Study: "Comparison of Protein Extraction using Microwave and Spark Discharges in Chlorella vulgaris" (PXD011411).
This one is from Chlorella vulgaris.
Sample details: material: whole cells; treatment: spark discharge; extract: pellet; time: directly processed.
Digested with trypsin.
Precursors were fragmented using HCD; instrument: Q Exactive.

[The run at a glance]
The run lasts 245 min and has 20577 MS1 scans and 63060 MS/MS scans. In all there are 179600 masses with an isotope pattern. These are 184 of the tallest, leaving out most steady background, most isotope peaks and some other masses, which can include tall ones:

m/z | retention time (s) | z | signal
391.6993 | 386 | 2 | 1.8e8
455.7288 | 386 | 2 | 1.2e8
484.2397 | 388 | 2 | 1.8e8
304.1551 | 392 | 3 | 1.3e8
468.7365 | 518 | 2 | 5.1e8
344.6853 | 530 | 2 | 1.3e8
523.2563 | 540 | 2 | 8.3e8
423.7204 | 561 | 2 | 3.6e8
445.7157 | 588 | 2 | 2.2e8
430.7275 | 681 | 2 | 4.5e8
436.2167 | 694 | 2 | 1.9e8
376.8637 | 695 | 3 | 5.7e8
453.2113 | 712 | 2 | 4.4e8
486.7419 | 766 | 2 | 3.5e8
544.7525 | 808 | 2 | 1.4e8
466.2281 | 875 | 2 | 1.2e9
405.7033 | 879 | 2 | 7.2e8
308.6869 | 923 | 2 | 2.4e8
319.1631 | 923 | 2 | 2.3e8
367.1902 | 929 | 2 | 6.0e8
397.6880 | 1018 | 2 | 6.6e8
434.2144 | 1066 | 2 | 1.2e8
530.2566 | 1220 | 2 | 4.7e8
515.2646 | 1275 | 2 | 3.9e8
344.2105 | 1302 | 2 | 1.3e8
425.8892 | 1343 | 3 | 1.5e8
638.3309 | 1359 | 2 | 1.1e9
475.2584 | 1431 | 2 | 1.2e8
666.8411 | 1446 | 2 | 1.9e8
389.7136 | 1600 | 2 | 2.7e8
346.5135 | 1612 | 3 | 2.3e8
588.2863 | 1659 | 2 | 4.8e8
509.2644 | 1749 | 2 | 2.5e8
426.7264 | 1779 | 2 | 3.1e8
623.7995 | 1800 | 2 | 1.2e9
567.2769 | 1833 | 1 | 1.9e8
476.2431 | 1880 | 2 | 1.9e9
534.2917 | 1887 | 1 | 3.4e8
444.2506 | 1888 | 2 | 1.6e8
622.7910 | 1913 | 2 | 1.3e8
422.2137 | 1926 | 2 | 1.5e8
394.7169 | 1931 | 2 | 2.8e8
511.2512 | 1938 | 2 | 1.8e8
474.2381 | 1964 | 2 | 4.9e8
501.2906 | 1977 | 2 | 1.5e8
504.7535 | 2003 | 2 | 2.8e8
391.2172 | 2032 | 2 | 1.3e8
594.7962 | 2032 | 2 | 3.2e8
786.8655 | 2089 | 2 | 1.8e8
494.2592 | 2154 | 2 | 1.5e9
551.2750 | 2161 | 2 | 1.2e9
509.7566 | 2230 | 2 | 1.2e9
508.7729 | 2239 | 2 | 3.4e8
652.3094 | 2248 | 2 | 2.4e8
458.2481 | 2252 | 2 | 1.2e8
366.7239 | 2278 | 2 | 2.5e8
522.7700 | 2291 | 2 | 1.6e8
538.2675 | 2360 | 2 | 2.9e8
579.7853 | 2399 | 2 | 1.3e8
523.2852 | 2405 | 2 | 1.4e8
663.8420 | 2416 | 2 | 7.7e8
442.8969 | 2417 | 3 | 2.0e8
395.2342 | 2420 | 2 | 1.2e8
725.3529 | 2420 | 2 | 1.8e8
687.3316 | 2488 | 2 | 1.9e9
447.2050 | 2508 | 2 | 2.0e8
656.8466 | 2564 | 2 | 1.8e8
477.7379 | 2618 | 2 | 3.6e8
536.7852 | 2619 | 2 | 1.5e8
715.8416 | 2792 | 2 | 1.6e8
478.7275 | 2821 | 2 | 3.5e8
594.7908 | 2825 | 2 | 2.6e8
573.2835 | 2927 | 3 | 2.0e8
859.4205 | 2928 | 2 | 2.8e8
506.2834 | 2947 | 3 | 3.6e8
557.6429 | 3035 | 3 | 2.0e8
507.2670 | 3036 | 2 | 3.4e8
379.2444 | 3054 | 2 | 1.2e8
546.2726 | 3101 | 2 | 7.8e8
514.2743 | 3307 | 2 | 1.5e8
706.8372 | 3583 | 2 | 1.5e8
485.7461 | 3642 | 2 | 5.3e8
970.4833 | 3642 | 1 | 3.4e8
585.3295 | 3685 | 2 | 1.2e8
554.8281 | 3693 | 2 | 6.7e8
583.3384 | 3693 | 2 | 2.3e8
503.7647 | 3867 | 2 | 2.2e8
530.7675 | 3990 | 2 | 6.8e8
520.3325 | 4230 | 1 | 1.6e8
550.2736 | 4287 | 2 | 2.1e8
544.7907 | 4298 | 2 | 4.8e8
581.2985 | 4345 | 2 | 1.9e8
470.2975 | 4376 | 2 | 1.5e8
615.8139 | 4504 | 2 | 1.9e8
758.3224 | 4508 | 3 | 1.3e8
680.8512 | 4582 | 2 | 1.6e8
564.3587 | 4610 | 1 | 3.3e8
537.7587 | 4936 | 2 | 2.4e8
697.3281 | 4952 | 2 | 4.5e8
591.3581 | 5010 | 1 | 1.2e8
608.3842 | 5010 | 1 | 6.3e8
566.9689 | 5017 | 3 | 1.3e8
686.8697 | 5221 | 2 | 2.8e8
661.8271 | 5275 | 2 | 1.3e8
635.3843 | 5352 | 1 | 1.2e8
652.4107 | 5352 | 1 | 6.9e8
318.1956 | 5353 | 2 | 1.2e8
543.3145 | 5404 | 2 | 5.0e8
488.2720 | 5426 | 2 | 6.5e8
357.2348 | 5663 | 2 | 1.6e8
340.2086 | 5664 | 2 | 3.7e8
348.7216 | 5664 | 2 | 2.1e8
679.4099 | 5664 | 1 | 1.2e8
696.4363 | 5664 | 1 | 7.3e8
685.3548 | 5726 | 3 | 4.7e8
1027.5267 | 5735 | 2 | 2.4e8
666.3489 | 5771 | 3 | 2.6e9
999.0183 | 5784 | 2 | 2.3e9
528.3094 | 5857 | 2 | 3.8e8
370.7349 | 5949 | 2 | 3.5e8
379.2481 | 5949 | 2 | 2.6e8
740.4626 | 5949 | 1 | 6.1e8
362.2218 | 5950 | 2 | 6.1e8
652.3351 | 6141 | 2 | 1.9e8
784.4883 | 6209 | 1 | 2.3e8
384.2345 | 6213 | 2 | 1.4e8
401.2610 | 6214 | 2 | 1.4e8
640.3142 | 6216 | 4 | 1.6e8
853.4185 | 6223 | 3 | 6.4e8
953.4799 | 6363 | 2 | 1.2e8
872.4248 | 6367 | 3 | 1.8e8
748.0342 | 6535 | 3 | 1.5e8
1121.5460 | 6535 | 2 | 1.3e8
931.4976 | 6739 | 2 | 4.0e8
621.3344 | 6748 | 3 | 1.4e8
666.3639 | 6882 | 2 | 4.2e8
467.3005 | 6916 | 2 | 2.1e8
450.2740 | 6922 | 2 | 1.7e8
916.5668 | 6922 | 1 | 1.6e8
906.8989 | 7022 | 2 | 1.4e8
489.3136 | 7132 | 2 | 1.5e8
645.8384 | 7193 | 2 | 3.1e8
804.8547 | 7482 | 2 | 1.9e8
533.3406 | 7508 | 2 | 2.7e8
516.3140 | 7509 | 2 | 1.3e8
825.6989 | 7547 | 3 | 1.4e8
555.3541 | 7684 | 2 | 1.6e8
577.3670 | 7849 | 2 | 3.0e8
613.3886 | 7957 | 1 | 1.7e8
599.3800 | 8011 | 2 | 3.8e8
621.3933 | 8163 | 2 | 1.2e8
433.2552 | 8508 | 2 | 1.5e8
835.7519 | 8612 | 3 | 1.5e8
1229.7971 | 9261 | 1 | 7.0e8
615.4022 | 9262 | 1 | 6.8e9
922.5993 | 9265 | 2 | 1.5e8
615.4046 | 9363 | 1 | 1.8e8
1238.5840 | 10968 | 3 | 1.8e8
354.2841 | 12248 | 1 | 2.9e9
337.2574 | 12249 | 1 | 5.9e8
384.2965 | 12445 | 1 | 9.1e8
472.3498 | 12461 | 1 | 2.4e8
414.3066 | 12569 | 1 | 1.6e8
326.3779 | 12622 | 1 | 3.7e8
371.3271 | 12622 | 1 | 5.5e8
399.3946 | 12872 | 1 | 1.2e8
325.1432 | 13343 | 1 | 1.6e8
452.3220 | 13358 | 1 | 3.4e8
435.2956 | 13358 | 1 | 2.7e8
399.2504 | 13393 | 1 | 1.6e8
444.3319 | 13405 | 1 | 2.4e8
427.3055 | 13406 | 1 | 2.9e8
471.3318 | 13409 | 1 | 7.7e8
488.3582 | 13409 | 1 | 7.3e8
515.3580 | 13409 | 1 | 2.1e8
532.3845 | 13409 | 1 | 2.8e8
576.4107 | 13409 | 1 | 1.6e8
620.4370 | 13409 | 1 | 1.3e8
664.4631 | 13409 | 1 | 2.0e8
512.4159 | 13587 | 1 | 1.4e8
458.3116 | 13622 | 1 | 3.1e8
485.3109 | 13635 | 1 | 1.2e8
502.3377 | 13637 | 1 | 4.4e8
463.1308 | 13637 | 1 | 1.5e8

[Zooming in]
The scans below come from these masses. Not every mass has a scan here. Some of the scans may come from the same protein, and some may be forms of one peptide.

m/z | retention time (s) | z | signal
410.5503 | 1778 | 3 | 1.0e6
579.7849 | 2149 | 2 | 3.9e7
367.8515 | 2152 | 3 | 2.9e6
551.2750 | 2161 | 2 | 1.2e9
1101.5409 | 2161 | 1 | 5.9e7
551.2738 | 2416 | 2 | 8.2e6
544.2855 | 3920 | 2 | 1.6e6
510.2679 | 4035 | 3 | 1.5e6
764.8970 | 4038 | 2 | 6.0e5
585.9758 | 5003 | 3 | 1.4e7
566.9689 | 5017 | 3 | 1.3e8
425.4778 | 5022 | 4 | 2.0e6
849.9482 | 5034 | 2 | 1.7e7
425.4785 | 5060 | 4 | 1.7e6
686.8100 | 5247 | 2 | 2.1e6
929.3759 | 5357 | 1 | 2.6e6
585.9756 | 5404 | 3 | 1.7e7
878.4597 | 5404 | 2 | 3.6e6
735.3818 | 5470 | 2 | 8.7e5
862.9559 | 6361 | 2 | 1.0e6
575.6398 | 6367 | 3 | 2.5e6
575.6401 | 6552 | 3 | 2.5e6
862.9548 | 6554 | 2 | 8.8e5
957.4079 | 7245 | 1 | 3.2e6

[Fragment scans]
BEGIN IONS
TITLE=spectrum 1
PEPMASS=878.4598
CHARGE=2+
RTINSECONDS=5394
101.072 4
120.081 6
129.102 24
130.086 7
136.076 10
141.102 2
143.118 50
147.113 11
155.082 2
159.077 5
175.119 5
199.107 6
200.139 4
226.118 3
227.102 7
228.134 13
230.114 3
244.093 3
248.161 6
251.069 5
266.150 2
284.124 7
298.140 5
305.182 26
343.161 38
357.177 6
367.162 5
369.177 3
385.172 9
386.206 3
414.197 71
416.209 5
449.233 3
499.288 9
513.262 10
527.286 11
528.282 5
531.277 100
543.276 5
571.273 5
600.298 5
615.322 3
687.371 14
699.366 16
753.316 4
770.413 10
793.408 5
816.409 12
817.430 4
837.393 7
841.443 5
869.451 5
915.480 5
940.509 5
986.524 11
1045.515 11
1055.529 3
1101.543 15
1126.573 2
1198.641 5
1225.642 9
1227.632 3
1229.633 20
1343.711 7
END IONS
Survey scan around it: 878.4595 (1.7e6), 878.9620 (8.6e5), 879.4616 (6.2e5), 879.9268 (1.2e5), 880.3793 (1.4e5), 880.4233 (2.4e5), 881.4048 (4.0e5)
Annotation: 129.102 [y1-H2O] | 130.086 [y1-NH3] | 143.118 [a1] | 147.113 [y1] | 159.077 [int. GT] | 199.107 [int. PE-CO] | 200.139 [a2] | 227.102 [int. PE] | 228.134 [b2] | 244.093 [int. GDA] | 248.161 [y2] | 284.124 [int. PEG] | 305.182 [y3] | 343.161 [b3] | 357.177 [int. GDAI] | 385.172 [int. PEGT] | 386.206 [a4] | 414.197 [b4] | 449.233 [y9-H2O++] | 499.288 [a5] | 513.262 [y5-H2O] | 527.286 [b5] | 531.277 [y5] | 615.322 [y12++] | 687.371 [y7] | 793.408 [y16++] | 816.409 [y8] | 841.443 [b8] | 869.451 [p-H2O++] | 915.480 [y9] | 940.509 [b9] | 986.524 [y10] | 1101.543 [y11] | 1126.573 [b11] | 1225.642 [b12] | 1229.633 [y12]
Ranked matches:
1. [Carbamidomethyl]-IGDAIKDAVEGVPEGTK	90%
From: Antifreeze protein (D9Q98_007846, A0A9D4THN4)

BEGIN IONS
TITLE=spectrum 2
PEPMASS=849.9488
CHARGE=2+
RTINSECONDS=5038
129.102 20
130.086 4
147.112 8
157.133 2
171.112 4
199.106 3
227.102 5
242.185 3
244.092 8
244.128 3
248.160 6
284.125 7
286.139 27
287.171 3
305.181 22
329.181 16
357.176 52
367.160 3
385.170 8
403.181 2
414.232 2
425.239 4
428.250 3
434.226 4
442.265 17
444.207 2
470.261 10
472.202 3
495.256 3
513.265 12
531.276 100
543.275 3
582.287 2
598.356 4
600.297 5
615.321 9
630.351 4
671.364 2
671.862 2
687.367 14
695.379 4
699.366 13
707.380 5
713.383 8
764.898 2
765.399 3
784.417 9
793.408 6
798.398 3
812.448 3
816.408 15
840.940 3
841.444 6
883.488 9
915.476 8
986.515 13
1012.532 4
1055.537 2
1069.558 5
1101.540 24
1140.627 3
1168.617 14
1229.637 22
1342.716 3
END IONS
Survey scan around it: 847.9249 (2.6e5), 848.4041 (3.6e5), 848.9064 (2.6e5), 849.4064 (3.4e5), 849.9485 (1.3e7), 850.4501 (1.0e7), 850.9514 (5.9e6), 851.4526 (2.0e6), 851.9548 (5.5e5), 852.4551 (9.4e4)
Against scan 1, the neutral mass is about 57.02 Da lighter. Recurring here: scan 1's y7, y8, y9, y10, y11, y12, y12++ and y16++. Shifted by that mass: scan 1's b2 to 171.112, b3 to 286.139, b4 to 357.176, b5 to 470.261, b8 to 784.417.
Annotation: 129.102 [y1-H2O] | 130.086 [y1-NH3] | 147.112 [y1] | 171.112 [b2] | 199.106 [int. PE-CO] | 227.102 [int. PE] | 242.185 [int. IK] | 244.092 [int. GDA] | 244.128 [int. KD] | 248.160 [y2] | 284.125 [int. PEG] | 286.139 [b3] | 287.171 [y3-H2O] | 305.181 [y3] | 329.181 [a4] | 357.176 [b4] | 385.170 [int. PEGT] | 414.232 [int. KDAV] | 428.250 [int. DAIK] | 434.226 [y4] | 442.265 [a5] | 470.261 [b5] | 513.265 [y5-H2O] | 531.276 [y5] | 598.356 [b6] | 615.321 [y12++] | 671.862 [y13++] | 687.367 [y7] | 707.380 [y14++] | 713.383 [b7] | 764.898 [y15++] | 765.399 [y15++ M+1] | 784.417 [b8] | 793.408 [y16++] | 798.398 [y8-H2O] | 816.408 [y8] | 840.940 [p-H2O++] | 883.488 [b9] | 915.476 [y9] | 986.515 [y10] | 1012.532 [b10] | 1069.558 [b11] | 1101.540 [y11] | 1140.627 [a12] | 1168.617 [b12] | 1229.637 [y12] | 1342.716 [y13]
Ranked matches:
1. IGDAIKDAVEGVPEGTK	99%
From: Antifreeze protein (D9Q98_007846, A0A9D4THN4)

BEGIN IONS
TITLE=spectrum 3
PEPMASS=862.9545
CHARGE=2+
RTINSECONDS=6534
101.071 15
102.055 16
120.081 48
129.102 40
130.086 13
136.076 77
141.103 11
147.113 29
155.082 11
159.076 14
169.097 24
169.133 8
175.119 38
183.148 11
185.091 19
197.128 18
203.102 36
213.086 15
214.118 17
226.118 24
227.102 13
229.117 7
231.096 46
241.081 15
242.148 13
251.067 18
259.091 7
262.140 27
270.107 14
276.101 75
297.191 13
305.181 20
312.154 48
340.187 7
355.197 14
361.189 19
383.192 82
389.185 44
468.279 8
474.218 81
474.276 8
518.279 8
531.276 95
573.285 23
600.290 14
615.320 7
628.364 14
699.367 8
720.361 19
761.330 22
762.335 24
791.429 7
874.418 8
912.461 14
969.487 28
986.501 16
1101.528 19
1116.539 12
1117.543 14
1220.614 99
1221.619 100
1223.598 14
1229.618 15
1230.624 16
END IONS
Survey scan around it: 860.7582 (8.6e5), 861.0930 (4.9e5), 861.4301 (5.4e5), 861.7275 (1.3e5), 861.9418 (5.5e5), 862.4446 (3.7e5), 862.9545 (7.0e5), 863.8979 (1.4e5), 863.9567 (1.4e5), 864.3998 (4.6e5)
Against scan 2, this peptide measures about 26.01 Da heavier. Shared peaks include scan 2's y1, y3, y5, y10, y11 and y12++. Moved by the same mass: that scan's b2 to 197.128, b3 to 312.154, b4 to 383.192.
Annotation: 102.055 [immonium E] | 129.102 [y1-H2O] | 130.086 [y1-NH3] | 147.113 [y1] | 169.133 [a2] | 197.128 [b2] | 305.181 [y3] | 312.154 [b3] | 355.197 [a4] | 383.192 [b4] | 531.276 [y5] | 615.320 [y12++] | 969.487 [y10-NH3] | 986.501 [y10] | 1101.528 [y11]
Ranked matches:
1. [Delta:H(2)C(2)]-IGDAIKDAVEGVPEGTK	85%
2. another sequence or form	15%
From: Antifreeze protein (D9Q98_007846, A0A9D4THN4)

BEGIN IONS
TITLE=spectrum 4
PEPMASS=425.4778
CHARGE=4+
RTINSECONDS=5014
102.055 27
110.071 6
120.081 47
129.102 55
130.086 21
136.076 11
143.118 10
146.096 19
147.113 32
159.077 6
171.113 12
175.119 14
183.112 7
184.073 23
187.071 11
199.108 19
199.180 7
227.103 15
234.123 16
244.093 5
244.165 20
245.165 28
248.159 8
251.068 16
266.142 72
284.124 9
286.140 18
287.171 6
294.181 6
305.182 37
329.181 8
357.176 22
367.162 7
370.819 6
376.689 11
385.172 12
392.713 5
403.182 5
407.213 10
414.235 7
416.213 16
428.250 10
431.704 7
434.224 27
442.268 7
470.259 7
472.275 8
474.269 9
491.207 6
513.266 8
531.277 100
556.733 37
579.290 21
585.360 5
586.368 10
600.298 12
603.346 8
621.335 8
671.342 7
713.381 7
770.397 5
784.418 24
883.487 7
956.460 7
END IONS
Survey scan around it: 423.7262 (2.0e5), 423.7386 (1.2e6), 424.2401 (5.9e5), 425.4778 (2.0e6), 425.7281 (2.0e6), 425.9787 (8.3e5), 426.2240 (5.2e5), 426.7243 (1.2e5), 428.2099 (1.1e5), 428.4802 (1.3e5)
Same neutral mass as scan 2, in a different charge state and at about the same time. Recurring here: that scan's b7, b8, b9, y1, y2, y3, y4 and y5.
Annotation: 102.055 [immonium E] | 129.102 [y1-H2O] | 130.086 [y1-NH3] | 143.118 [a2] | 147.113 [y1] | 159.077 [int. GT] | 171.113 [b2] | 187.071 [int. DA] | 199.108 [int. PE-CO] | 227.103 [int. PE] | 244.093 [int. GDA] | 248.159 [y2] | 266.142 [y5++] | 284.124 [int. PEG] | 286.140 [b3] | 287.171 [y3-H2O] | 305.182 [y3] | 329.181 [a4] | 357.176 [b4] | 385.172 [int. PEGT] | 392.713 [b8++] | 414.235 [int. KDAV] | 416.213 [y4-H2O] | 428.250 [int. DAIK] | 434.224 [y4] | 442.268 [a5] | 470.259 [b5] | 513.266 [y5-H2O] | 531.277 [y5] | 713.381 [b7] | 784.418 [b8] | 883.487 [b9]
Ranked matches:
1. IGDAIKDAVEGVPEGTK	99%
From: Antifreeze protein (D9Q98_007846, A0A9D4THN4)

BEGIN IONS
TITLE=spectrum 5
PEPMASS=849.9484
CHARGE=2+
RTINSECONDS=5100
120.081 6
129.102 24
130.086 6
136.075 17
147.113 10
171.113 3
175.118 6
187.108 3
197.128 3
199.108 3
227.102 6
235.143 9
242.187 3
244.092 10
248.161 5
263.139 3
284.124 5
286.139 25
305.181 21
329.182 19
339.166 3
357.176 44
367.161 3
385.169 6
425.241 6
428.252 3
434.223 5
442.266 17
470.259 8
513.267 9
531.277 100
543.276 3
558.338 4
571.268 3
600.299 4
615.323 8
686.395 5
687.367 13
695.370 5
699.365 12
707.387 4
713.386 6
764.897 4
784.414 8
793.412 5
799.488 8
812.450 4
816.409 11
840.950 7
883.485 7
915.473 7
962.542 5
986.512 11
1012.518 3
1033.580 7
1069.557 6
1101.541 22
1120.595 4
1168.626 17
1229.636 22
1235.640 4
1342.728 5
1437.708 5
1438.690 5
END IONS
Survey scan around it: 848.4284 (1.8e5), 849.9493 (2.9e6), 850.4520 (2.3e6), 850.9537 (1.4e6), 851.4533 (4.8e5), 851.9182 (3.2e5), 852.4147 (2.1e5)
The same neutral mass as scan 4, at another charge. The peaks in common include that scan's b7, b8, b9, y1, y2, y3, y4 and y5.
Annotation: 129.102 [y1-H2O] | 130.086 [y1-NH3] | 147.113 [y1] | 171.113 [b2] | 197.128 [int. VP] | 199.108 [int. PE-CO] | 227.102 [int. PE] | 242.187 [int. IK] | 244.092 [int. GDA] | 248.161 [y2] | 284.124 [int. PEG] | 286.139 [b3] | 305.181 [y3] | 329.182 [a4] | 339.166 [b4-H2O] | 357.176 [b4] | 385.169 [int. PEGT] | 428.252 [int. DAIK] | 434.223 [y4] | 442.266 [a5] | 470.259 [b5] | 513.267 [y5-H2O] | 531.277 [y5] | 615.323 [y12++] | 687.367 [y7] | 695.370 [b7-H2O] | 707.387 [y14++] | 713.386 [b7] | 764.897 [y15++] | 784.414 [b8] | 793.412 [y16++] | 816.409 [y8] | 840.950 [p-H2O++] | 883.485 [b9] | 915.473 [y9] | 986.512 [y10] | 1012.518 [b10] | 1069.557 [b11] | 1101.541 [y11] | 1168.626 [b12] | 1229.636 [y12] | 1342.728 [y13]
Ranked matches:
1. IGDAIKDAVEGVPEGTK	99%
From: Antifreeze protein (D9Q98_007846, A0A9D4THN4)

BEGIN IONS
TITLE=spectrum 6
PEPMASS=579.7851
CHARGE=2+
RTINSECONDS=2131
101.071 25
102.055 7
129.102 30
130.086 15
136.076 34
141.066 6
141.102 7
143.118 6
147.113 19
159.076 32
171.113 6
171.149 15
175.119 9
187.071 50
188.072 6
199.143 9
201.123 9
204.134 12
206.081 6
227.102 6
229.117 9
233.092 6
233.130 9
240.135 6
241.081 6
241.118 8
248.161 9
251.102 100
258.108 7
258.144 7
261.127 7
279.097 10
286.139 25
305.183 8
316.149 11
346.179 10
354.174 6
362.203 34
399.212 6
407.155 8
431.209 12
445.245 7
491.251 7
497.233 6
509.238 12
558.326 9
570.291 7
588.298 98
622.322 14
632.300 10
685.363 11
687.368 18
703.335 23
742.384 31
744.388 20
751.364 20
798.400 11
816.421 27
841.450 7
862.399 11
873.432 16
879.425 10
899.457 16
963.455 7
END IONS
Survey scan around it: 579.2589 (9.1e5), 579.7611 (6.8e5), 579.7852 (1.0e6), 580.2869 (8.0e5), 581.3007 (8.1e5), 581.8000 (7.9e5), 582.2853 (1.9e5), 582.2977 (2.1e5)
Compared with scan 4, this peptide measures about 540.33 Da lighter. Shared peaks include that scan's y1, y2 and y3.
Annotation: 102.055 [immonium E] | 129.102 [y1-H2O] | 130.086 [y1-NH3] | 147.113 [y1] | 159.076 [a2] | 187.071 [b2] | 188.072 [b2 M+1] | 248.161 [y2] | 258.144 [a3] | 286.139 [b3] | 305.183 [y3] | 491.251 [y4] | 570.291 [y5-H2O] | 588.298 [y5] | 687.368 [y6] | 744.388 [y7] | 873.432 [y8]
Ranked matches:
1. DAVEGVPE[Carbamidomethyl]GTK	70%
2. another sequence or form	30%
From: Antifreeze protein (D9Q98_007846, A0A9D4THN4), if the peptide is right

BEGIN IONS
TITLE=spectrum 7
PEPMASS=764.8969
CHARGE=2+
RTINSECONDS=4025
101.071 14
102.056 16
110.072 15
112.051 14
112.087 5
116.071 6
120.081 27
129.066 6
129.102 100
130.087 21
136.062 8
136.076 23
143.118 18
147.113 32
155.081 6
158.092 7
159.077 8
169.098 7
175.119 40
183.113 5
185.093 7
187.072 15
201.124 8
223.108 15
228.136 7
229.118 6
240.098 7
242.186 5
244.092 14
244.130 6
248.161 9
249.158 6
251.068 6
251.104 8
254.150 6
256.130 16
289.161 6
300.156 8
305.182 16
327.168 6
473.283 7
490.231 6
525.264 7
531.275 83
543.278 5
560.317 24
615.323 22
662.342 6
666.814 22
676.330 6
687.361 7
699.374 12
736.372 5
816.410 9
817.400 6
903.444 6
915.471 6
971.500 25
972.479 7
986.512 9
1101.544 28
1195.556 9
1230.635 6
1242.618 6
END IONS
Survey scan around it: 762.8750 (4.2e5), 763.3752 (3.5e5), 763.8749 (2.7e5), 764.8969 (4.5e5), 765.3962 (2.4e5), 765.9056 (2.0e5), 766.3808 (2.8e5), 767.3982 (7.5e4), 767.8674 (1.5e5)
Compared with scan 4, the neutral mass is about 170.10 Da lighter. Shared peaks include that scan's y1, y2, y3 and y5. Moved by the same mass: scan 4's b4 to 187.072 (b2 here), b5 to 300.156 (b3 here), b7 to 543.278 (b5 here).
Annotation: 102.056 [immonium E] | 129.102 [y1-H2O] | 130.087 [y1-NH3] | 147.113 [y1] | 159.077 [a2] | 187.072 [b2] | 248.161 [y2] | 254.150 [int. GVP] | 300.156 [b3] | 305.182 [y3] | 525.264 [b5-H2O] | 531.275 [y5] | 543.278 [b5] | 615.323 [y12++] | 687.361 [y7] | 816.410 [y8] | 915.471 [y9] | 986.512 [y10] | 1101.544 [y11]
Ranked matches:
1. DAIKDAVEGVPEGTK	99%
From: Antifreeze protein (D9Q98_007846, A0A9D4THN4)

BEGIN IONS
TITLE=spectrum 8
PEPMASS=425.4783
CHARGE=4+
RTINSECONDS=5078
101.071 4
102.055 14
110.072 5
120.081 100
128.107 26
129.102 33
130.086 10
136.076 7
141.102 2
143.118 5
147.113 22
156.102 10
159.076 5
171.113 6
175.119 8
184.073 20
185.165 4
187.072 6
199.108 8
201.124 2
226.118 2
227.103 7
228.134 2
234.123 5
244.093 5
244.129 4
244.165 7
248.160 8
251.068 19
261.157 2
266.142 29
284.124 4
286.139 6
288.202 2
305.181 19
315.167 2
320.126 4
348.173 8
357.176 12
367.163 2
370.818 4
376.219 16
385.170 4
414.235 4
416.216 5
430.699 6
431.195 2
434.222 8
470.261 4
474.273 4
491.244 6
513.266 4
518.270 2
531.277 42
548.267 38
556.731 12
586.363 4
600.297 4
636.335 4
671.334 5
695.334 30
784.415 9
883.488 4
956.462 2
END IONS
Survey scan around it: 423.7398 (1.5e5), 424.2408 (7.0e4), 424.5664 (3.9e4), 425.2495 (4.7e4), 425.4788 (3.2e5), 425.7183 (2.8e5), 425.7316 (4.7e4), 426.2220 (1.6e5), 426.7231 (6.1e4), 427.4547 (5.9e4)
The same neutral mass as scan 2, at another charge. Shared peaks include that scan's b5, b8, b9, y1, y2, y3, y4 and y5.
Annotation: 102.055 [immonium E] | 129.102 [y1-H2O] | 130.086 [y1-NH3] | 143.118 [a2] | 147.113 [y1] | 171.113 [b2] | 244.093 [int. GDA] | 248.160 [y2] | 266.142 [y5++] | 284.124 [int. PEG] | 286.139 [b3] | 305.181 [y3] | 315.167 [int. KDA] | 357.176 [b4] | 385.170 [int. PEGT] | 414.235 [int. KDAV] | 416.216 [y4-H2O] | 434.222 [y4] | 470.261 [b5] | 513.266 [y5-H2O] | 531.277 [y5] | 784.415 [b8] | 883.488 [b9]
Ranked matches:
1. IGDAIKDAVEGVPEGTK	99%
From: Antifreeze protein (D9Q98_007846, A0A9D4THN4)

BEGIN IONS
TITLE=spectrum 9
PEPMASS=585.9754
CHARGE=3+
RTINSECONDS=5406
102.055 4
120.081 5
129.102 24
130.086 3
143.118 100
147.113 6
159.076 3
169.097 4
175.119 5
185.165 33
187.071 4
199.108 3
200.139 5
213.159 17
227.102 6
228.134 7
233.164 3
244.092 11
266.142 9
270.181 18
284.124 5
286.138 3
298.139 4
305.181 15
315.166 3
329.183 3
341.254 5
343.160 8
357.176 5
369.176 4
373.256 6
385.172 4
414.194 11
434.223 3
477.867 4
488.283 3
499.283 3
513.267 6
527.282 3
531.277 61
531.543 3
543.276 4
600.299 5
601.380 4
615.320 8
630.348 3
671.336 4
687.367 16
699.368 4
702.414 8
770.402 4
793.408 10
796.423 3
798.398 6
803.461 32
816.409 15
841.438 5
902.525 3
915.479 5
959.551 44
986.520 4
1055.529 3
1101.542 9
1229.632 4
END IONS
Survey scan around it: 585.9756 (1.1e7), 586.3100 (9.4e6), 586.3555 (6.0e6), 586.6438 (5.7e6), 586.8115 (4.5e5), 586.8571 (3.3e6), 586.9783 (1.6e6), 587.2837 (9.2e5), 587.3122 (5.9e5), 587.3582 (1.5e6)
Same neutral mass as scan 1, at another charge and at about the same time. The peaks in common include that scan's y7, y8, y9, y10, y11, y12, y12++ and y16++.
Annotation: 102.055 [immonium E] | 129.102 [y1-H2O] | 130.086 [y1-NH3] | 143.118 [a1] | 147.113 [y1] | 159.076 [int. GT] | 187.071 [int. DA] | 199.108 [int. PE-CO] | 200.139 [a2] | 227.102 [int. PE] | 228.134 [b2] | 244.092 [int. GDA] | 266.142 [y5++] | 284.124 [int. PEG] | 286.138 [int. DAV] | 305.181 [y3] | 315.166 [a3] | 343.160 [b3] | 357.176 [int. GDAI] | 385.172 [int. PEGT] | 414.194 [b4] | 434.223 [y4] | 499.283 [a5] | 513.267 [y5-H2O] | 527.282 [b5] | 531.277 [y5] | 615.320 [y12++] | 630.348 [y6] | 687.367 [y7] | 770.402 [b7] | 793.408 [y16++] | 798.398 [y8-H2O] | 816.409 [y8] | 841.438 [b8] | 915.479 [y9] | 986.520 [y10] | 1101.542 [y11] | 1229.632 [y12]
Ranked matches:
1. [Carbamidomethyl]-IGDAIKDAVEGVPEGTK	85%
2. another sequence or form	15%
From: Antifreeze protein (D9Q98_007846, A0A9D4THN4)

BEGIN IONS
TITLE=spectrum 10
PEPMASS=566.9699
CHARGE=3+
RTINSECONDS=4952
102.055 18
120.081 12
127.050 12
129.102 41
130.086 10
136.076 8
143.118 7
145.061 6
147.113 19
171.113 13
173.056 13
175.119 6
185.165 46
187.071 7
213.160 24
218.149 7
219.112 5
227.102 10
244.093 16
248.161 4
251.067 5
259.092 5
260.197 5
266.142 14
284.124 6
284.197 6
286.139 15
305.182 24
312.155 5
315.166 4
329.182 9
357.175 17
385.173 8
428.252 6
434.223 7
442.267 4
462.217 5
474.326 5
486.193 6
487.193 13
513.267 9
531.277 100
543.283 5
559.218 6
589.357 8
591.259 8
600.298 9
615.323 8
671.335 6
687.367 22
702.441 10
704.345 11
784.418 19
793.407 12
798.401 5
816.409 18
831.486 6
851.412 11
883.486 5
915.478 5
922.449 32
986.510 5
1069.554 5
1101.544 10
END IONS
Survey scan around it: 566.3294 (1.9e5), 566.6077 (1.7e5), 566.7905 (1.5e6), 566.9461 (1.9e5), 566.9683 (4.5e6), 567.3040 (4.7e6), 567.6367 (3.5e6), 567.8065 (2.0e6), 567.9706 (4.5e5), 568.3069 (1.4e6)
Same neutral mass as scan 8, at another charge, but 2 min earlier. Shared peaks include that scan's b8, b9, y1, y2, y3, y4, y5 and y5++.
Annotation: 102.055 [immonium E] | 129.102 [y1-H2O] | 130.086 [y1-NH3] | 143.118 [a2] | 147.113 [y1] | 171.113 [b2] | 187.071 [int. DA] | 227.102 [int. PE] | 244.093 [int. GDA] | 248.161 [y2] | 266.142 [y5++] | 284.124 [int. PEG] | 286.139 [b3] | 305.182 [y3] | 315.166 [int. KDA] | 329.182 [a4] | 357.175 [b4] | 385.173 [int. PEGT] | 428.252 [int. DAIK] | 434.223 [y4] | 513.267 [y5-H2O] | 531.277 [y5] | 615.323 [y12++] | 687.367 [y7] | 784.418 [b8] | 793.407 [y16++] | 798.401 [y8-H2O] | 816.409 [y8] | 883.486 [b9] | 915.478 [y9] | 986.510 [y10] | 1069.554 [b11] | 1101.544 [y11]
Ranked matches:
1. IGDAIKDAVEGVPEGTK	99%
From: Antifreeze protein (D9Q98_007846, A0A9D4THN4)
Further peaks fit a co-eluting peptide: GDEELDTLIK (2+), giving 173.056 [b2] | 260.197 [y2] | 474.326 [y4] | 589.357 [y5] | 702.441 [y6] | 831.486 [y7]

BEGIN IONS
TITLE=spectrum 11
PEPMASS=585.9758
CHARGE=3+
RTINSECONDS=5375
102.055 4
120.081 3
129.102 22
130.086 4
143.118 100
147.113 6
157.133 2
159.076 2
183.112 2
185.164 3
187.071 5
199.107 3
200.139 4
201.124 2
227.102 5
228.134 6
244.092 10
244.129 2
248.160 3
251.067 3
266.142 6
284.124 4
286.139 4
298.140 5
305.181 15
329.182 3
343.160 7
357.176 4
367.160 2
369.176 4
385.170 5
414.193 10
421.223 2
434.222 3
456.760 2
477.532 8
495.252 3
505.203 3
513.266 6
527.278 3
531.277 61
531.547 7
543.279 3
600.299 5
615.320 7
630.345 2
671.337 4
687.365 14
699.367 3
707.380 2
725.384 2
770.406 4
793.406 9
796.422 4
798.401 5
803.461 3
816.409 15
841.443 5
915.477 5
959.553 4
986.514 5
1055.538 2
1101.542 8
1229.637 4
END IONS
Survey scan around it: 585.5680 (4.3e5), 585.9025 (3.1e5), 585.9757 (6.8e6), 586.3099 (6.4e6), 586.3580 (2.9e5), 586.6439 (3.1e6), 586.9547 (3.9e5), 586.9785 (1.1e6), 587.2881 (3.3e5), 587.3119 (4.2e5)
The same neutral mass as scan 1, at another charge and at about the same time. The peaks in common include scan 1's y7, y8, y9, y10, y11, y12, y12++ and y16++.
Annotation: 102.055 [immonium E] | 129.102 [y1-H2O] | 130.086 [y1-NH3] | 143.118 [a1] | 147.113 [y1] | 159.076 [int. GT] | 187.071 [int. DA] | 199.107 [int. PE-CO] | 200.139 [a2] | 227.102 [int. PE] | 228.134 [b2] | 244.092 [int. GDA] | 244.129 [int. KD] | 248.160 [y2] | 266.142 [y5++] | 284.124 [int. PEG] | 286.139 [int. DAV] | 305.181 [y3] | 343.160 [b3] | 357.176 [int. GDAI] | 385.170 [int. PEGT] | 414.193 [b4] | 421.223 [b8++] | 434.222 [y4] | 513.266 [y5-H2O] | 527.278 [b5] | 531.277 [y5] | 615.320 [y12++] | 630.345 [y6] | 687.365 [y7] | 707.380 [y14++] | 770.406 [b7] | 793.406 [y16++] | 798.401 [y8-H2O] | 816.409 [y8] | 841.443 [b8] | 915.477 [y9] | 986.514 [y10] | 1101.542 [y11] | 1229.637 [y12]
Ranked matches:
1. [Carbamidomethyl]-IGDAIKDAVEGVPEGTK	85%
2. another sequence or form	15%
From: Antifreeze protein (D9Q98_007846, A0A9D4THN4)

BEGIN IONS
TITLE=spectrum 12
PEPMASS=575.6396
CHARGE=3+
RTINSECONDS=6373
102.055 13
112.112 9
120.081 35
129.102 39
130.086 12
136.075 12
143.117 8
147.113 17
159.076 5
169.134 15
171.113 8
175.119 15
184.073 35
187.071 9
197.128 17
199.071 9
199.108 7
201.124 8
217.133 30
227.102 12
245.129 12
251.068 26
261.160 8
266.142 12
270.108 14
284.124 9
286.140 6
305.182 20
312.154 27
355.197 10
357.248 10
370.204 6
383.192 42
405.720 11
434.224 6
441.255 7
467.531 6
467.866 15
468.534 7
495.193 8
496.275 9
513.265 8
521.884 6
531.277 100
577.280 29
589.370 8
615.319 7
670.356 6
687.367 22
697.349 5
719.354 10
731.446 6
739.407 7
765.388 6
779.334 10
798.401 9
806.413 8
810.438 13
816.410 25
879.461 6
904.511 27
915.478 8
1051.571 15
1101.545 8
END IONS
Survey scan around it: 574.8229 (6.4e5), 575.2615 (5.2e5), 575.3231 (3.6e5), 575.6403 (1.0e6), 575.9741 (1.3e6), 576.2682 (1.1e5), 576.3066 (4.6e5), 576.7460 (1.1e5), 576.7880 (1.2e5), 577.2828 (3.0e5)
The same neutral mass as scan 3, in a different charge state, but 3 min earlier. Shared peaks include scan 3's b2, b3, b4, y1, y3, y5, y11 and y12++.
Annotation: 102.055 [immonium E] | 112.112 [a1] | 129.102 [y1-H2O] | 130.086 [y1-NH3] | 143.117 [int. AV-CO] | 147.113 [y1] | 159.076 [int. GT] | 169.134 [a2] | 171.113 [int. AV] | 187.071 [int. DA] | 197.128 [b2] | 199.108 [int. PE-CO] | 227.102 [int. PE] | 266.142 [y5++] | 284.124 [int. PEG] | 286.140 [int. DAV] | 305.182 [y3] | 312.154 [b3] | 355.197 [a4] | 370.204 [b7++] | 383.192 [b4] | 405.720 [b8++] | 434.224 [y4] | 496.275 [b5] | 513.265 [y5-H2O] | 531.277 [y5] | 615.319 [y12++] | 687.367 [y7] | 798.401 [y8-H2O] | 810.438 [b8] | 816.410 [y8] | 915.478 [y9] | 1101.545 [y11]
Ranked matches:
1. [Delta:H(2)C(2)]-IGDAIKDAVEGVPEGTK	80%
2. another sequence or form	20%
From: Antifreeze protein (D9Q98_007846, A0A9D4THN4), if the peptide is right

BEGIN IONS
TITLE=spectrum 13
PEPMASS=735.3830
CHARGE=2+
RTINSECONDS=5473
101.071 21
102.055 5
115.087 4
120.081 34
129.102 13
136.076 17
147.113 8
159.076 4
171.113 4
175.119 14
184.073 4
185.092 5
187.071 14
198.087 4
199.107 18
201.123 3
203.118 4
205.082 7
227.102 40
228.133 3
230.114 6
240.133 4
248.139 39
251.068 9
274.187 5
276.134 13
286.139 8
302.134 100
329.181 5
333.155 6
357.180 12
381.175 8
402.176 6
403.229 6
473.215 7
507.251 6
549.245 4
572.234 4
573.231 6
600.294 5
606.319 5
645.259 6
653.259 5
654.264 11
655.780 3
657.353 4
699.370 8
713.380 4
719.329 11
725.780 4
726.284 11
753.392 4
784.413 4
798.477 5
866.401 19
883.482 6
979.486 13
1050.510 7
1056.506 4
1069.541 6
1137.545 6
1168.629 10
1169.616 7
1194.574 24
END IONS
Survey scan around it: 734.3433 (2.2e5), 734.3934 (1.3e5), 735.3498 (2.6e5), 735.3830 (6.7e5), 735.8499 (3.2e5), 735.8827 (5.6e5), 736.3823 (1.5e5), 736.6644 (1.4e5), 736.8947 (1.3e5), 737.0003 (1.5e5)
Against scan 4, this peptide measures about 229.13 Da lighter. Shared peaks include scan 4's b2, b3, b4, b7, b8 and b9.
Annotation: 102.055 [immonium E] | 171.113 [b2] | 187.071 [y2-H2O] | 205.082 [y2] | 286.139 [b3] | 302.134 [y3] | 329.181 [a4] | 357.180 [b4] | 713.380 [b7] | 784.413 [b8] | 883.482 [b9] | 1069.541 [b11] | 1168.629 [b12]
Ranked matches:
1. IGDAIKDAVEGVPEG	90%
From: Antifreeze protein (D9Q98_007846, A0A9D4THN4)

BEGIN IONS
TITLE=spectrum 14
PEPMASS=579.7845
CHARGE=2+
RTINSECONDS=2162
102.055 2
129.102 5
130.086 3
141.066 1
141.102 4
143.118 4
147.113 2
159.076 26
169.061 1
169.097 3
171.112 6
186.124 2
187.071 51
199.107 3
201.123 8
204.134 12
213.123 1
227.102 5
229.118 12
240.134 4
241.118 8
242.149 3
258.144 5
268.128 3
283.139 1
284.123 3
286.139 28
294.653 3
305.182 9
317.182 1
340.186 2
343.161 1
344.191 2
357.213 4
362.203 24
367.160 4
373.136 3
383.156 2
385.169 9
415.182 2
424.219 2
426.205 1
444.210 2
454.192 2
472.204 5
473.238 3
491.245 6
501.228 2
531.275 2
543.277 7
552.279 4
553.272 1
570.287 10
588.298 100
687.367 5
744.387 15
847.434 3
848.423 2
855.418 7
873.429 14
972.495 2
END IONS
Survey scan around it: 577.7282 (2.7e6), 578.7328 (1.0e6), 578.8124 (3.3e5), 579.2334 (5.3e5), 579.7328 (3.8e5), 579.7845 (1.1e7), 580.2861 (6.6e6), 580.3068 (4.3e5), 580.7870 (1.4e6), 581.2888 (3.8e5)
Annotation: 102.055 [immonium E] | 129.102 [y1-H2O] | 130.086 [y1-NH3] | 143.118 [int. AV-CO] | 147.113 [y1] | 159.076 [a2] | 169.061 [b2-H2O] | 171.112 [int. AV] | 187.071 [b2] | 201.123 [int. VE-CO] | 229.118 [int. VE] | 258.144 [a3] | 268.128 [b3-H2O] | 284.123 [int. PE[Carbamidomethyl]] | 286.139 [b3] | 294.653 [y5++] | 305.182 [y3] | 415.182 [b4] | 444.210 [a5] | 454.192 [b5-H2O] | 472.204 [b5] | 473.238 [y4-H2O] | 491.245 [y4] | 570.287 [y5-H2O] | 588.298 [y5] | 687.367 [y6] | 744.387 [y7] | 855.418 [y8-H2O] | 873.429 [y8] | 972.495 [y9]
Ranked matches:
1. DAVEGVPE[Carbamidomethyl]GTK	45%
2. DAVEGVPEGTK[Carbamidomethyl]	10%
3. another sequence or form	45%
The fragments leave the site open.
From: Antifreeze protein (D9Q98_007846, A0A9D4THN4), if the peptide is right

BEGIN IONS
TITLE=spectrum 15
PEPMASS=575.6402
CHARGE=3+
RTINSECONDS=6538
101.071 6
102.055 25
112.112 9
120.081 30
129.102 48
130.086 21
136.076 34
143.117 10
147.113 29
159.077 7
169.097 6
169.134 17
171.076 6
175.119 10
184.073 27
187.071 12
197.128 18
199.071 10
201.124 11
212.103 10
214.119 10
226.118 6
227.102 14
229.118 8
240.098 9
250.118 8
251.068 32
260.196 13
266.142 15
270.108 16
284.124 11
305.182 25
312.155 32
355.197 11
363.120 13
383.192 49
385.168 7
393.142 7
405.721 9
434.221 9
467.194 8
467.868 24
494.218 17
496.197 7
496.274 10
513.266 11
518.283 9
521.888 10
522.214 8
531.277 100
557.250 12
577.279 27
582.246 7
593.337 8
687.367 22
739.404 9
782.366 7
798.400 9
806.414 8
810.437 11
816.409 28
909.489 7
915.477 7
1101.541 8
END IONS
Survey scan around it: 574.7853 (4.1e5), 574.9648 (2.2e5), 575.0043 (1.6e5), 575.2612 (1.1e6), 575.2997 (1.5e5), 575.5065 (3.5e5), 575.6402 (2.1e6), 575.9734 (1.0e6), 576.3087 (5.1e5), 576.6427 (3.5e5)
The same neutral mass as scan 3, in a different charge state and at about the same time. Shared peaks include that scan's b2, b3, b4, y1, y3, y5 and y11.
Annotation: 102.055 [immonium E] | 112.112 [a1] | 129.102 [y1-H2O] | 130.086 [y1-NH3] | 147.113 [y1] | 159.077 [int. GT] | 169.134 [a2] | 187.071 [int. DA] | 197.128 [b2] | 201.124 [int. VE-CO] | 227.102 [int. PE] | 229.118 [int. VE] | 266.142 [y5++] | 284.124 [int. PEG] | 305.182 [y3] | 312.155 [b3] | 355.197 [a4] | 383.192 [b4] | 405.721 [b8++] | 434.221 [y4] | 496.274 [b5] | 513.266 [y5-H2O] | 531.277 [y5] | 687.367 [y7] | 739.404 [b7] | 798.400 [y8-H2O] | 810.437 [b8] | 816.409 [y8] | 915.477 [y9] | 1101.541 [y11]
Ranked matches:
1. [Delta:H(2)C(2)]-IGDAIKDAVEGVPEGTK	85%
2. another sequence or form	15%
From: Antifreeze protein (D9Q98_007846, A0A9D4THN4)

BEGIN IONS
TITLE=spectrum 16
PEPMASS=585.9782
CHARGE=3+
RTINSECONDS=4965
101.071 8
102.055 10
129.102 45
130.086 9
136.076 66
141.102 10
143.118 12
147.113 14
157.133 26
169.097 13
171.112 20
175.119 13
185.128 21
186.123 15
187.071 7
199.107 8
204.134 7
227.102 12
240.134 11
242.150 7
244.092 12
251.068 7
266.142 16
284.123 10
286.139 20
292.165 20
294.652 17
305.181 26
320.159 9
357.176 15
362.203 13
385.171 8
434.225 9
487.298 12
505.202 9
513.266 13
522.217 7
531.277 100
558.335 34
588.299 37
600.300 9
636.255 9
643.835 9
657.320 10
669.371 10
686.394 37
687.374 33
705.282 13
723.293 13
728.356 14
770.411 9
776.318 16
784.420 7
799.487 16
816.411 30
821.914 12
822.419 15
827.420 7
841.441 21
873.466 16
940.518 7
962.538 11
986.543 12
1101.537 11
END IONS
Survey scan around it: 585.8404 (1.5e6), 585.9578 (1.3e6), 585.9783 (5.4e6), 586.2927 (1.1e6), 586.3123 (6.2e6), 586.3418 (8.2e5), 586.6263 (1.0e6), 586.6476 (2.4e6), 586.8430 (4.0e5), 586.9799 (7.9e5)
Same precursor as scan 11, but 7 min earlier. A modification may sit on another residue here, which would move the fragments between the two sites. Recurring here: scan 11's y1, y3, y4, y5, y5++, y7, y8 and y11.
Annotation: 102.055 [immonium E] | 129.102 [y1-H2O] | 130.086 [y1-NH3] | 143.118 [a2] | 147.113 [y1] | 171.112 [b2] | 244.092 [int. GDA] | 266.142 [y5++] | 284.123 [int. PEG] | 286.139 [b3] | 305.181 [y3] | 357.176 [b4] | 385.171 [int. PEGT] | 434.225 [y4] | 513.266 [y5-H2O] | 531.277 [y5] | 643.835 [y12++] | 687.374 [y7] | 770.411 [b7] | 816.411 [y8] | 821.914 [y16++] | 822.419 [y16++ M+1] | 841.441 [b8] | 940.518 [b9] | 1101.537 [y11]
Ranked matches:
1. IGDAIK[Carbamidomethyl]DAVEGVPEGTK	75%
2. IGDAIKD[Carbamidomethyl]AVEGVPEGTK	10%
The fragments leave the site open.
From: Antifreeze protein (D9Q98_007846, A0A9D4THN4)

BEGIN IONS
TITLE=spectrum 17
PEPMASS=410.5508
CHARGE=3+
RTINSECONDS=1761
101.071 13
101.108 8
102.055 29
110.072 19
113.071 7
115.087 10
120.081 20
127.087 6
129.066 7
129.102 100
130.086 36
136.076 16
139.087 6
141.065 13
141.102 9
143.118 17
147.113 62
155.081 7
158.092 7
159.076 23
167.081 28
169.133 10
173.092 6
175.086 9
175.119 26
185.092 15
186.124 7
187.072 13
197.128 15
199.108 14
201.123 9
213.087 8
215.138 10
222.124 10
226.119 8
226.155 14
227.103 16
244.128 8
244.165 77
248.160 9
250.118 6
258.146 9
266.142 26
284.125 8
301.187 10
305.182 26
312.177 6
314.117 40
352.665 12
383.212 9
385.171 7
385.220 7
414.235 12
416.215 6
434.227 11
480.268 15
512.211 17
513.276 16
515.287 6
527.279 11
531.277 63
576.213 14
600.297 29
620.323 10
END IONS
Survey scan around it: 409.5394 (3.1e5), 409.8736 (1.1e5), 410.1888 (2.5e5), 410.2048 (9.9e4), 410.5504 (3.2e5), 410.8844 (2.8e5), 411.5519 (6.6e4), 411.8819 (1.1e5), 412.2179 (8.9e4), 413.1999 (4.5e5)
Against scan 7, the neutral mass is about 299.15 Da lighter. Recurring here: scan 7's y1, y2, y3 and y5. Moved by the same mass: scan 7's b5 to 244.128 (b2 here).
Annotation: 101.108 [a1] | 102.055 [immonium E] | 129.102 [y1-H2O] | 130.086 [y1-NH3] | 147.113 [y1] | 199.108 [b4-NH3++] | 226.119 [b2-H2O] | 227.103 [b2-NH3] | 244.128 [b2] | 248.160 [y2] | 266.142 [y5++] | 284.125 [int. PEG] | 305.182 [y3] | 385.171 [int. PEGT] | 414.235 [b4] | 416.215 [y4-H2O] | 434.227 [y4] | 531.277 [y5] | 600.297 [b6]
Ranked matches:
1. KDAVEGVPEGTK	99%
From: Antifreeze protein (D9Q98_007846, A0A9D4THN4)

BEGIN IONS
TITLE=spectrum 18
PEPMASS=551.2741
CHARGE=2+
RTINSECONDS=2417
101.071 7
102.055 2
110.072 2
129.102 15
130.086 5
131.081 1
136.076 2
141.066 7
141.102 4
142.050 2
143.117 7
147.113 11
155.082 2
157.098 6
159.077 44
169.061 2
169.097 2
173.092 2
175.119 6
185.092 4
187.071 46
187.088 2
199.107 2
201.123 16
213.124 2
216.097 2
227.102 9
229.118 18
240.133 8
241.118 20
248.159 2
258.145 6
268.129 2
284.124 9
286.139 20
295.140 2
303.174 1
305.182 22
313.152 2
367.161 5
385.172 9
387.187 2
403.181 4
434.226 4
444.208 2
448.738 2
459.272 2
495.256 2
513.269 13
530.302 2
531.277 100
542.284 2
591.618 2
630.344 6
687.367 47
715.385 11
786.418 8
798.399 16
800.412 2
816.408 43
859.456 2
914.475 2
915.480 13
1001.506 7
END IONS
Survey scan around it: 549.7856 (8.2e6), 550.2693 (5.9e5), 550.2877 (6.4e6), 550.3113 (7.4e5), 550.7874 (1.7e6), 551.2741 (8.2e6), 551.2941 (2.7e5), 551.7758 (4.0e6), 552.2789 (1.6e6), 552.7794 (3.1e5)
Relative to scan 17, the neutral mass is about 128.10 Da lighter. Shared peaks include scan 17's y1, y2, y3, y4 and y5. Moved by the same mass: scan 17's b4 to 286.139 (b3 here).
Annotation: 102.055 [immonium E] | 129.102 [y1-H2O] | 130.086 [y1-NH3] | 147.113 [y1] | 157.098 [int. GV] | 159.077 [a2] | 169.061 [b2-H2O] | 187.071 [b2] | 199.107 [int. PE-CO] | 201.123 [int. VE-CO] | 227.102 [int. PE] | 229.118 [int. VE] | 248.159 [y2] | 258.145 [a3] | 268.129 [b3-H2O] | 284.124 [int. PEG] | 286.139 [b3] | 305.182 [y3] | 385.172 [int. PEGT] | 434.226 [y4] | 513.269 [y5-H2O] | 531.277 [y5] | 630.344 [y6] | 687.367 [y7] | 798.399 [y8-H2O] | 816.408 [y8] | 915.480 [y9]
Ranked matches:
1. DAVEGVPEGTK	99%
From: Antifreeze protein (D9Q98_007846, A0A9D4THN4)

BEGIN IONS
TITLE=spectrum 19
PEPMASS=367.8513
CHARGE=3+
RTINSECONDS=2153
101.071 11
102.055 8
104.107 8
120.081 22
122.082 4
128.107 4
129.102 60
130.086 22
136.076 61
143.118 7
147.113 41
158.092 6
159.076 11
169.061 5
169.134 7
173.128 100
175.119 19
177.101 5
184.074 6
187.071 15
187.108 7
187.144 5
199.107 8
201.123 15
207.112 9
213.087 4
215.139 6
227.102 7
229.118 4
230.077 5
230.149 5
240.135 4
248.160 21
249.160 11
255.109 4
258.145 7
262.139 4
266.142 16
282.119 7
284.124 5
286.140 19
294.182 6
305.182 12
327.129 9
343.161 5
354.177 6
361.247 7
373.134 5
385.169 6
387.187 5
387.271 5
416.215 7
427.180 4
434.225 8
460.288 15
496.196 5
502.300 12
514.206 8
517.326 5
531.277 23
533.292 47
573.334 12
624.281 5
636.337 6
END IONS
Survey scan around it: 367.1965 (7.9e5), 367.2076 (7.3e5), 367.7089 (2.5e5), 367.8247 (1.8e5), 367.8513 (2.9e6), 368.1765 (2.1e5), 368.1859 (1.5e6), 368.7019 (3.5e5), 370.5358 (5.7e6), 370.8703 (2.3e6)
The same neutral mass as scan 18, in a different charge state, but 4 min earlier. Shared peaks include scan 18's b2, b3, y1, y2, y3, y4 and y5.
Annotation: 102.055 [immonium E] | 129.102 [y1-H2O] | 130.086 [y1-NH3] | 147.113 [y1] | 159.076 [a2] | 169.061 [b2-H2O] | 187.071 [b2] | 230.149 [y2-H2O] | 248.160 [y2] | 258.145 [a3] | 266.142 [y5++] | 284.124 [int. PEG] | 286.140 [b3] | 305.182 [y3] | 385.169 [int. PEGT] | 416.215 [y4-H2O] | 434.225 [y4] | 531.277 [y5]
Ranked matches:
1. DAVEGVPEGTK	99%
From: Antifreeze protein (D9Q98_007846, A0A9D4THN4)

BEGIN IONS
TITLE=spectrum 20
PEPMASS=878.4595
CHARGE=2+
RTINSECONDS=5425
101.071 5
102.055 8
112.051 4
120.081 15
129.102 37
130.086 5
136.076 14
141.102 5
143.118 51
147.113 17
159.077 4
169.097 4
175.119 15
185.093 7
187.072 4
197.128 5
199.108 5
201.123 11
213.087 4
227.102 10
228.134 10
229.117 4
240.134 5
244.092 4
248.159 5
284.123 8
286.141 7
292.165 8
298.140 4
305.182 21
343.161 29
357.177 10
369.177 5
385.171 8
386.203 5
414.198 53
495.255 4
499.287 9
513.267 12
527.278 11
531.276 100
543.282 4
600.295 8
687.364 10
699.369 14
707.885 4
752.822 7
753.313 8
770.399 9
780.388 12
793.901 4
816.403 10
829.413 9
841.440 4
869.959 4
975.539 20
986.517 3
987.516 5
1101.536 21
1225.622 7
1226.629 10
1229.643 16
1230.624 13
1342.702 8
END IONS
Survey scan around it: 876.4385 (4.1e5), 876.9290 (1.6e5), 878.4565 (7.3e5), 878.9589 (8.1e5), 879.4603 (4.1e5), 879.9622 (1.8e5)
Same neutral mass as scan 9, at another charge and at about the same time. Shared peaks include that scan's y1, y3, y5, y7, y8, y10, y11 and y12.
Annotation: 102.055 [immonium E] | 129.102 [y1-H2O] | 130.086 [y1-NH3] | 143.118 [a1] | 147.113 [y1] | 159.077 [int. GT] | 187.072 [int. DA] | 197.128 [int. VP] | 199.108 [int. PE-CO] | 201.123 [int. VE-CO] | 227.102 [int. PE] | 228.134 [b2] | 229.117 [int. VE] | 244.092 [int. GDA] | 248.159 [y2] | 284.123 [int. PEG] | 286.141 [int. DAV] | 305.182 [y3] | 343.161 [b3] | 357.177 [int. GDAI] | 385.171 [int. PEGT] | 386.203 [a4] | 414.198 [b4] | 499.287 [a5] | 513.267 [y5-H2O] | 527.278 [b5] | 531.276 [y5] | 687.364 [y7] | 770.399 [b7] | 816.403 [y8] | 841.440 [b8] | 869.959 [p-NH3++] | 986.517 [y10] | 1101.536 [y11] | 1225.622 [b12] | 1226.629 [b12 M+1] | 1229.643 [y12] | 1342.702 [y13]
Ranked matches:
1. [Carbamidomethyl]-IGDAIKDAVEGVPEGTK	75%
2. another sequence or form	25%
From: Antifreeze protein (D9Q98_007846, A0A9D4THN4), if the peptide is right

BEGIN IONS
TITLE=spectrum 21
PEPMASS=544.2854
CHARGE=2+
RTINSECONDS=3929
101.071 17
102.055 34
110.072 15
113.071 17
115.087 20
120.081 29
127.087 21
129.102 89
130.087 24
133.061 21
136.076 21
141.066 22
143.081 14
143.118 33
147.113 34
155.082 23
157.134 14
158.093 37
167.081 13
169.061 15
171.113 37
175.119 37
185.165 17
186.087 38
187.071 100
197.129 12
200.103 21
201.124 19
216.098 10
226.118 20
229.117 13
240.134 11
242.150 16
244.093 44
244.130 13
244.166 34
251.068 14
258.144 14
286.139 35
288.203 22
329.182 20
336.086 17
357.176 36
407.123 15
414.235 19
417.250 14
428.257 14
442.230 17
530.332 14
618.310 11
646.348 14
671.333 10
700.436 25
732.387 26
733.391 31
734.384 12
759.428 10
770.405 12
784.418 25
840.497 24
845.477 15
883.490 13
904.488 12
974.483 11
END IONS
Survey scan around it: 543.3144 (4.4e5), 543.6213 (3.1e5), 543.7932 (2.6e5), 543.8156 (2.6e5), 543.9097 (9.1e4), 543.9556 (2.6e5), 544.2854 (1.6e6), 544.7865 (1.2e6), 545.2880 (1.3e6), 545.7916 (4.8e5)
Against scan 13, the neutral mass is about 382.20 Da lighter. Shared peaks include scan 13's b2, b3, b4, b8 and b9.
Annotation: 102.055 [immonium E] | 143.118 [a2] | 171.113 [b2] | 187.071 [y2-H2O] | 244.093 [int. GDA] | 258.144 [a3] | 286.139 [b3] | 329.182 [a4] | 357.176 [b4] | 414.235 [int. KDAV] | 618.310 [y6] | 784.418 [b8] | 883.490 [b9] | 974.483 [y10]
Ranked matches:
1. IGDAIKDAVEG	99%
From: Antifreeze protein (D9Q98_007846, A0A9D4THN4)

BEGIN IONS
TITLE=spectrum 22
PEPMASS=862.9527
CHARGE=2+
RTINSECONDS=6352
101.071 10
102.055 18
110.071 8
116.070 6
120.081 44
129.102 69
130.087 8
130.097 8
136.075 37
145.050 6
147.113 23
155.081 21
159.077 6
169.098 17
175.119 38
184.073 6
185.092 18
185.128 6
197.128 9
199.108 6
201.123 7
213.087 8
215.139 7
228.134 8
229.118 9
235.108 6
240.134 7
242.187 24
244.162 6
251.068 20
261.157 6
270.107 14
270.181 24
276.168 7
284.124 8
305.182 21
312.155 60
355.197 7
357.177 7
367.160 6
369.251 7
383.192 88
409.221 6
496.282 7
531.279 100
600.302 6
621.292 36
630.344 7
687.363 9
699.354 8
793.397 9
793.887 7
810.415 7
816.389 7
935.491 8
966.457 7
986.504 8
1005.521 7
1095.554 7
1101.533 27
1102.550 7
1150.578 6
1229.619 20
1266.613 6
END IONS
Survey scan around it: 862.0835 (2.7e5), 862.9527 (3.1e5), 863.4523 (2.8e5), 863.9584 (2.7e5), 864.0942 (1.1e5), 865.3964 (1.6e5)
The same precursor as scan 3, but 3 min earlier. The peaks in common include that scan's b2, b3, b4, y1, y3, y5, y10 and y11.
Annotation: 102.055 [immonium E] | 129.102 [y1-H2O] | 130.087 [y1-NH3] | 147.113 [y1] | 197.128 [b2] | 284.124 [int. PEG] | 305.182 [y3] | 312.155 [b3] | 355.197 [a4] | 357.177 [int. GDAI] | 383.192 [b4] | 496.282 [b5] | 531.279 [y5] | 630.344 [y6] | 687.363 [y7] | 793.397 [y16++] | 986.504 [y10] | 1095.554 [b11] | 1101.533 [y11] | 1229.619 [y12]
Ranked matches:
1. [Delta:H(2)C(2)]-IGDAIKDAVEGVPEGTK	90%
From: Antifreeze protein (D9Q98_007846, A0A9D4THN4)

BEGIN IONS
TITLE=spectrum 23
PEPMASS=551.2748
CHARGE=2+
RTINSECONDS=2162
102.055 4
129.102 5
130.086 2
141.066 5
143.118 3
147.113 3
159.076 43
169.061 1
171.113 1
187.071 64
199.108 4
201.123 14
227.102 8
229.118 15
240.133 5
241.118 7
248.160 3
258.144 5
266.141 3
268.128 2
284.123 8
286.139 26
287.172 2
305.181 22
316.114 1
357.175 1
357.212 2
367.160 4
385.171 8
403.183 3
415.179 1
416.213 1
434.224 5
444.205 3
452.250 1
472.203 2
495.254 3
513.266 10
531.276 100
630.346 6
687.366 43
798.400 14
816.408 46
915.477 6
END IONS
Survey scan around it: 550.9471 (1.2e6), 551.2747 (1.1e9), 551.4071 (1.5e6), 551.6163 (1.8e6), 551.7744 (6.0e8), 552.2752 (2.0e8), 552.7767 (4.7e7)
The same precursor as scan 18, but 4 min earlier. Recurring here: that scan's y2, y3, y4, y5, y6, y7, y8 and y9.
Annotation: 102.055 [immonium E] | 129.102 [y1-H2O] | 130.086 [y1-NH3] | 143.118 [int. AV-CO] | 147.113 [y1] | 159.076 [a2] | 169.061 [b2-H2O] | 171.113 [int. AV] | 187.071 [b2] | 199.108 [int. PE-CO] | 201.123 [int. VE-CO] | 227.102 [int. PE] | 229.118 [int. VE] | 248.160 [y2] | 258.144 [a3] | 266.141 [y5++] | 268.128 [b3-H2O] | 284.123 [int. PEG] | 286.139 [b3] | 287.172 [y3-H2O] | 305.181 [y3] | 357.175 [int. AVEG] | 385.171 [int. PEGT] | 415.179 [b4] | 416.213 [y4-H2O] | 434.224 [y4] | 444.205 [a5] | 472.203 [b5] | 513.266 [y5-H2O] | 531.276 [y5] | 630.346 [y6] | 687.366 [y7] | 798.400 [y8-H2O] | 816.408 [y8] | 915.477 [y9]
Ranked matches:
1. DAVEGVPEGTK	99%
From: Antifreeze protein (D9Q98_007846, A0A9D4THN4)

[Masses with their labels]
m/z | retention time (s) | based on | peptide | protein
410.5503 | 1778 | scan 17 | KDAVEGVPEGTK | Antifreeze protein (A0A9D4THN4)
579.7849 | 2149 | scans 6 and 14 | DAVEGVPE[Carbamidomethyl]GTK (uncertain) | Antifreeze protein (A0A9D4THN4), if the peptide is right
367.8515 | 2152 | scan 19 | DAVEGVPEGTK | Antifreeze protein (A0A9D4THN4)
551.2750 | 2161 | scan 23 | DAVEGVPEGTK | Antifreeze protein (A0A9D4THN4)
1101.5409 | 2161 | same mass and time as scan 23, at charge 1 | DAVEGVPEGTK | Antifreeze protein (A0A9D4THN4)
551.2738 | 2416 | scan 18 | DAVEGVPEGTK | Antifreeze protein (A0A9D4THN4)
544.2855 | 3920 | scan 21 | IGDAIKDAVEG | Antifreeze protein (A0A9D4THN4)
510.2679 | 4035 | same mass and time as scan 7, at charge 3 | DAIKDAVEGVPEGTK | Antifreeze protein (A0A9D4THN4)
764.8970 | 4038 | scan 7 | DAIKDAVEGVPEGTK | Antifreeze protein (A0A9D4THN4)
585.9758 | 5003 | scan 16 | IGDAIK[Carbamidomethyl]DAVEGVPEGTK (site uncertain) | Antifreeze protein (A0A9D4THN4)
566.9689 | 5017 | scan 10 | IGDAIKDAVEGVPEGTK | Antifreeze protein (A0A9D4THN4)
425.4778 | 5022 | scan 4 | IGDAIKDAVEGVPEGTK | Antifreeze protein (A0A9D4THN4)
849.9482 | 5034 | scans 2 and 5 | IGDAIKDAVEGVPEGTK | Antifreeze protein (A0A9D4THN4)
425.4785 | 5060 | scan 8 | IGDAIKDAVEGVPEGTK | Antifreeze protein (A0A9D4THN4)
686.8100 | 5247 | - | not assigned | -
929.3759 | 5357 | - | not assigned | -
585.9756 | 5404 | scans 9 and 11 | [Carbamidomethyl]-IGDAIKDAVEGVPEGTK | Antifreeze protein (A0A9D4THN4)
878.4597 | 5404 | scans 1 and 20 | [Carbamidomethyl]-IGDAIKDAVEGVPEGTK | Antifreeze protein (A0A9D4THN4)
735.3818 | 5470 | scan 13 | IGDAIKDAVEGVPEG | Antifreeze protein (A0A9D4THN4)
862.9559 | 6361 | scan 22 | [Delta:H(2)C(2)]-IGDAIKDAVEGVPEGTK | Antifreeze protein (A0A9D4THN4)
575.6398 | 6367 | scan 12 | [Delta:H(2)C(2)]-IGDAIKDAVEGVPEGTK (uncertain) | Antifreeze protein (A0A9D4THN4), if the peptide is right
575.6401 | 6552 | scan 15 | [Delta:H(2)C(2)]-IGDAIKDAVEGVPEGTK | Antifreeze protein (A0A9D4THN4)
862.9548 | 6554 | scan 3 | [Delta:H(2)C(2)]-IGDAIKDAVEGVPEGTK | Antifreeze protein (A0A9D4THN4)
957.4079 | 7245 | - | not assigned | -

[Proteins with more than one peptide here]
- Scans 1, 2, 3, 4, 5, 7, 8, 9, 10, 11, 13, 15, 16, 17, 18, 19, 21, 22 and 23: 6 peptides of Antifreeze protein (D9Q98_007846, A0A9D4THN4). These scans cover residues 135-151 of its 276 residues. Scans 6, 12, 14 and 20 may belong here too.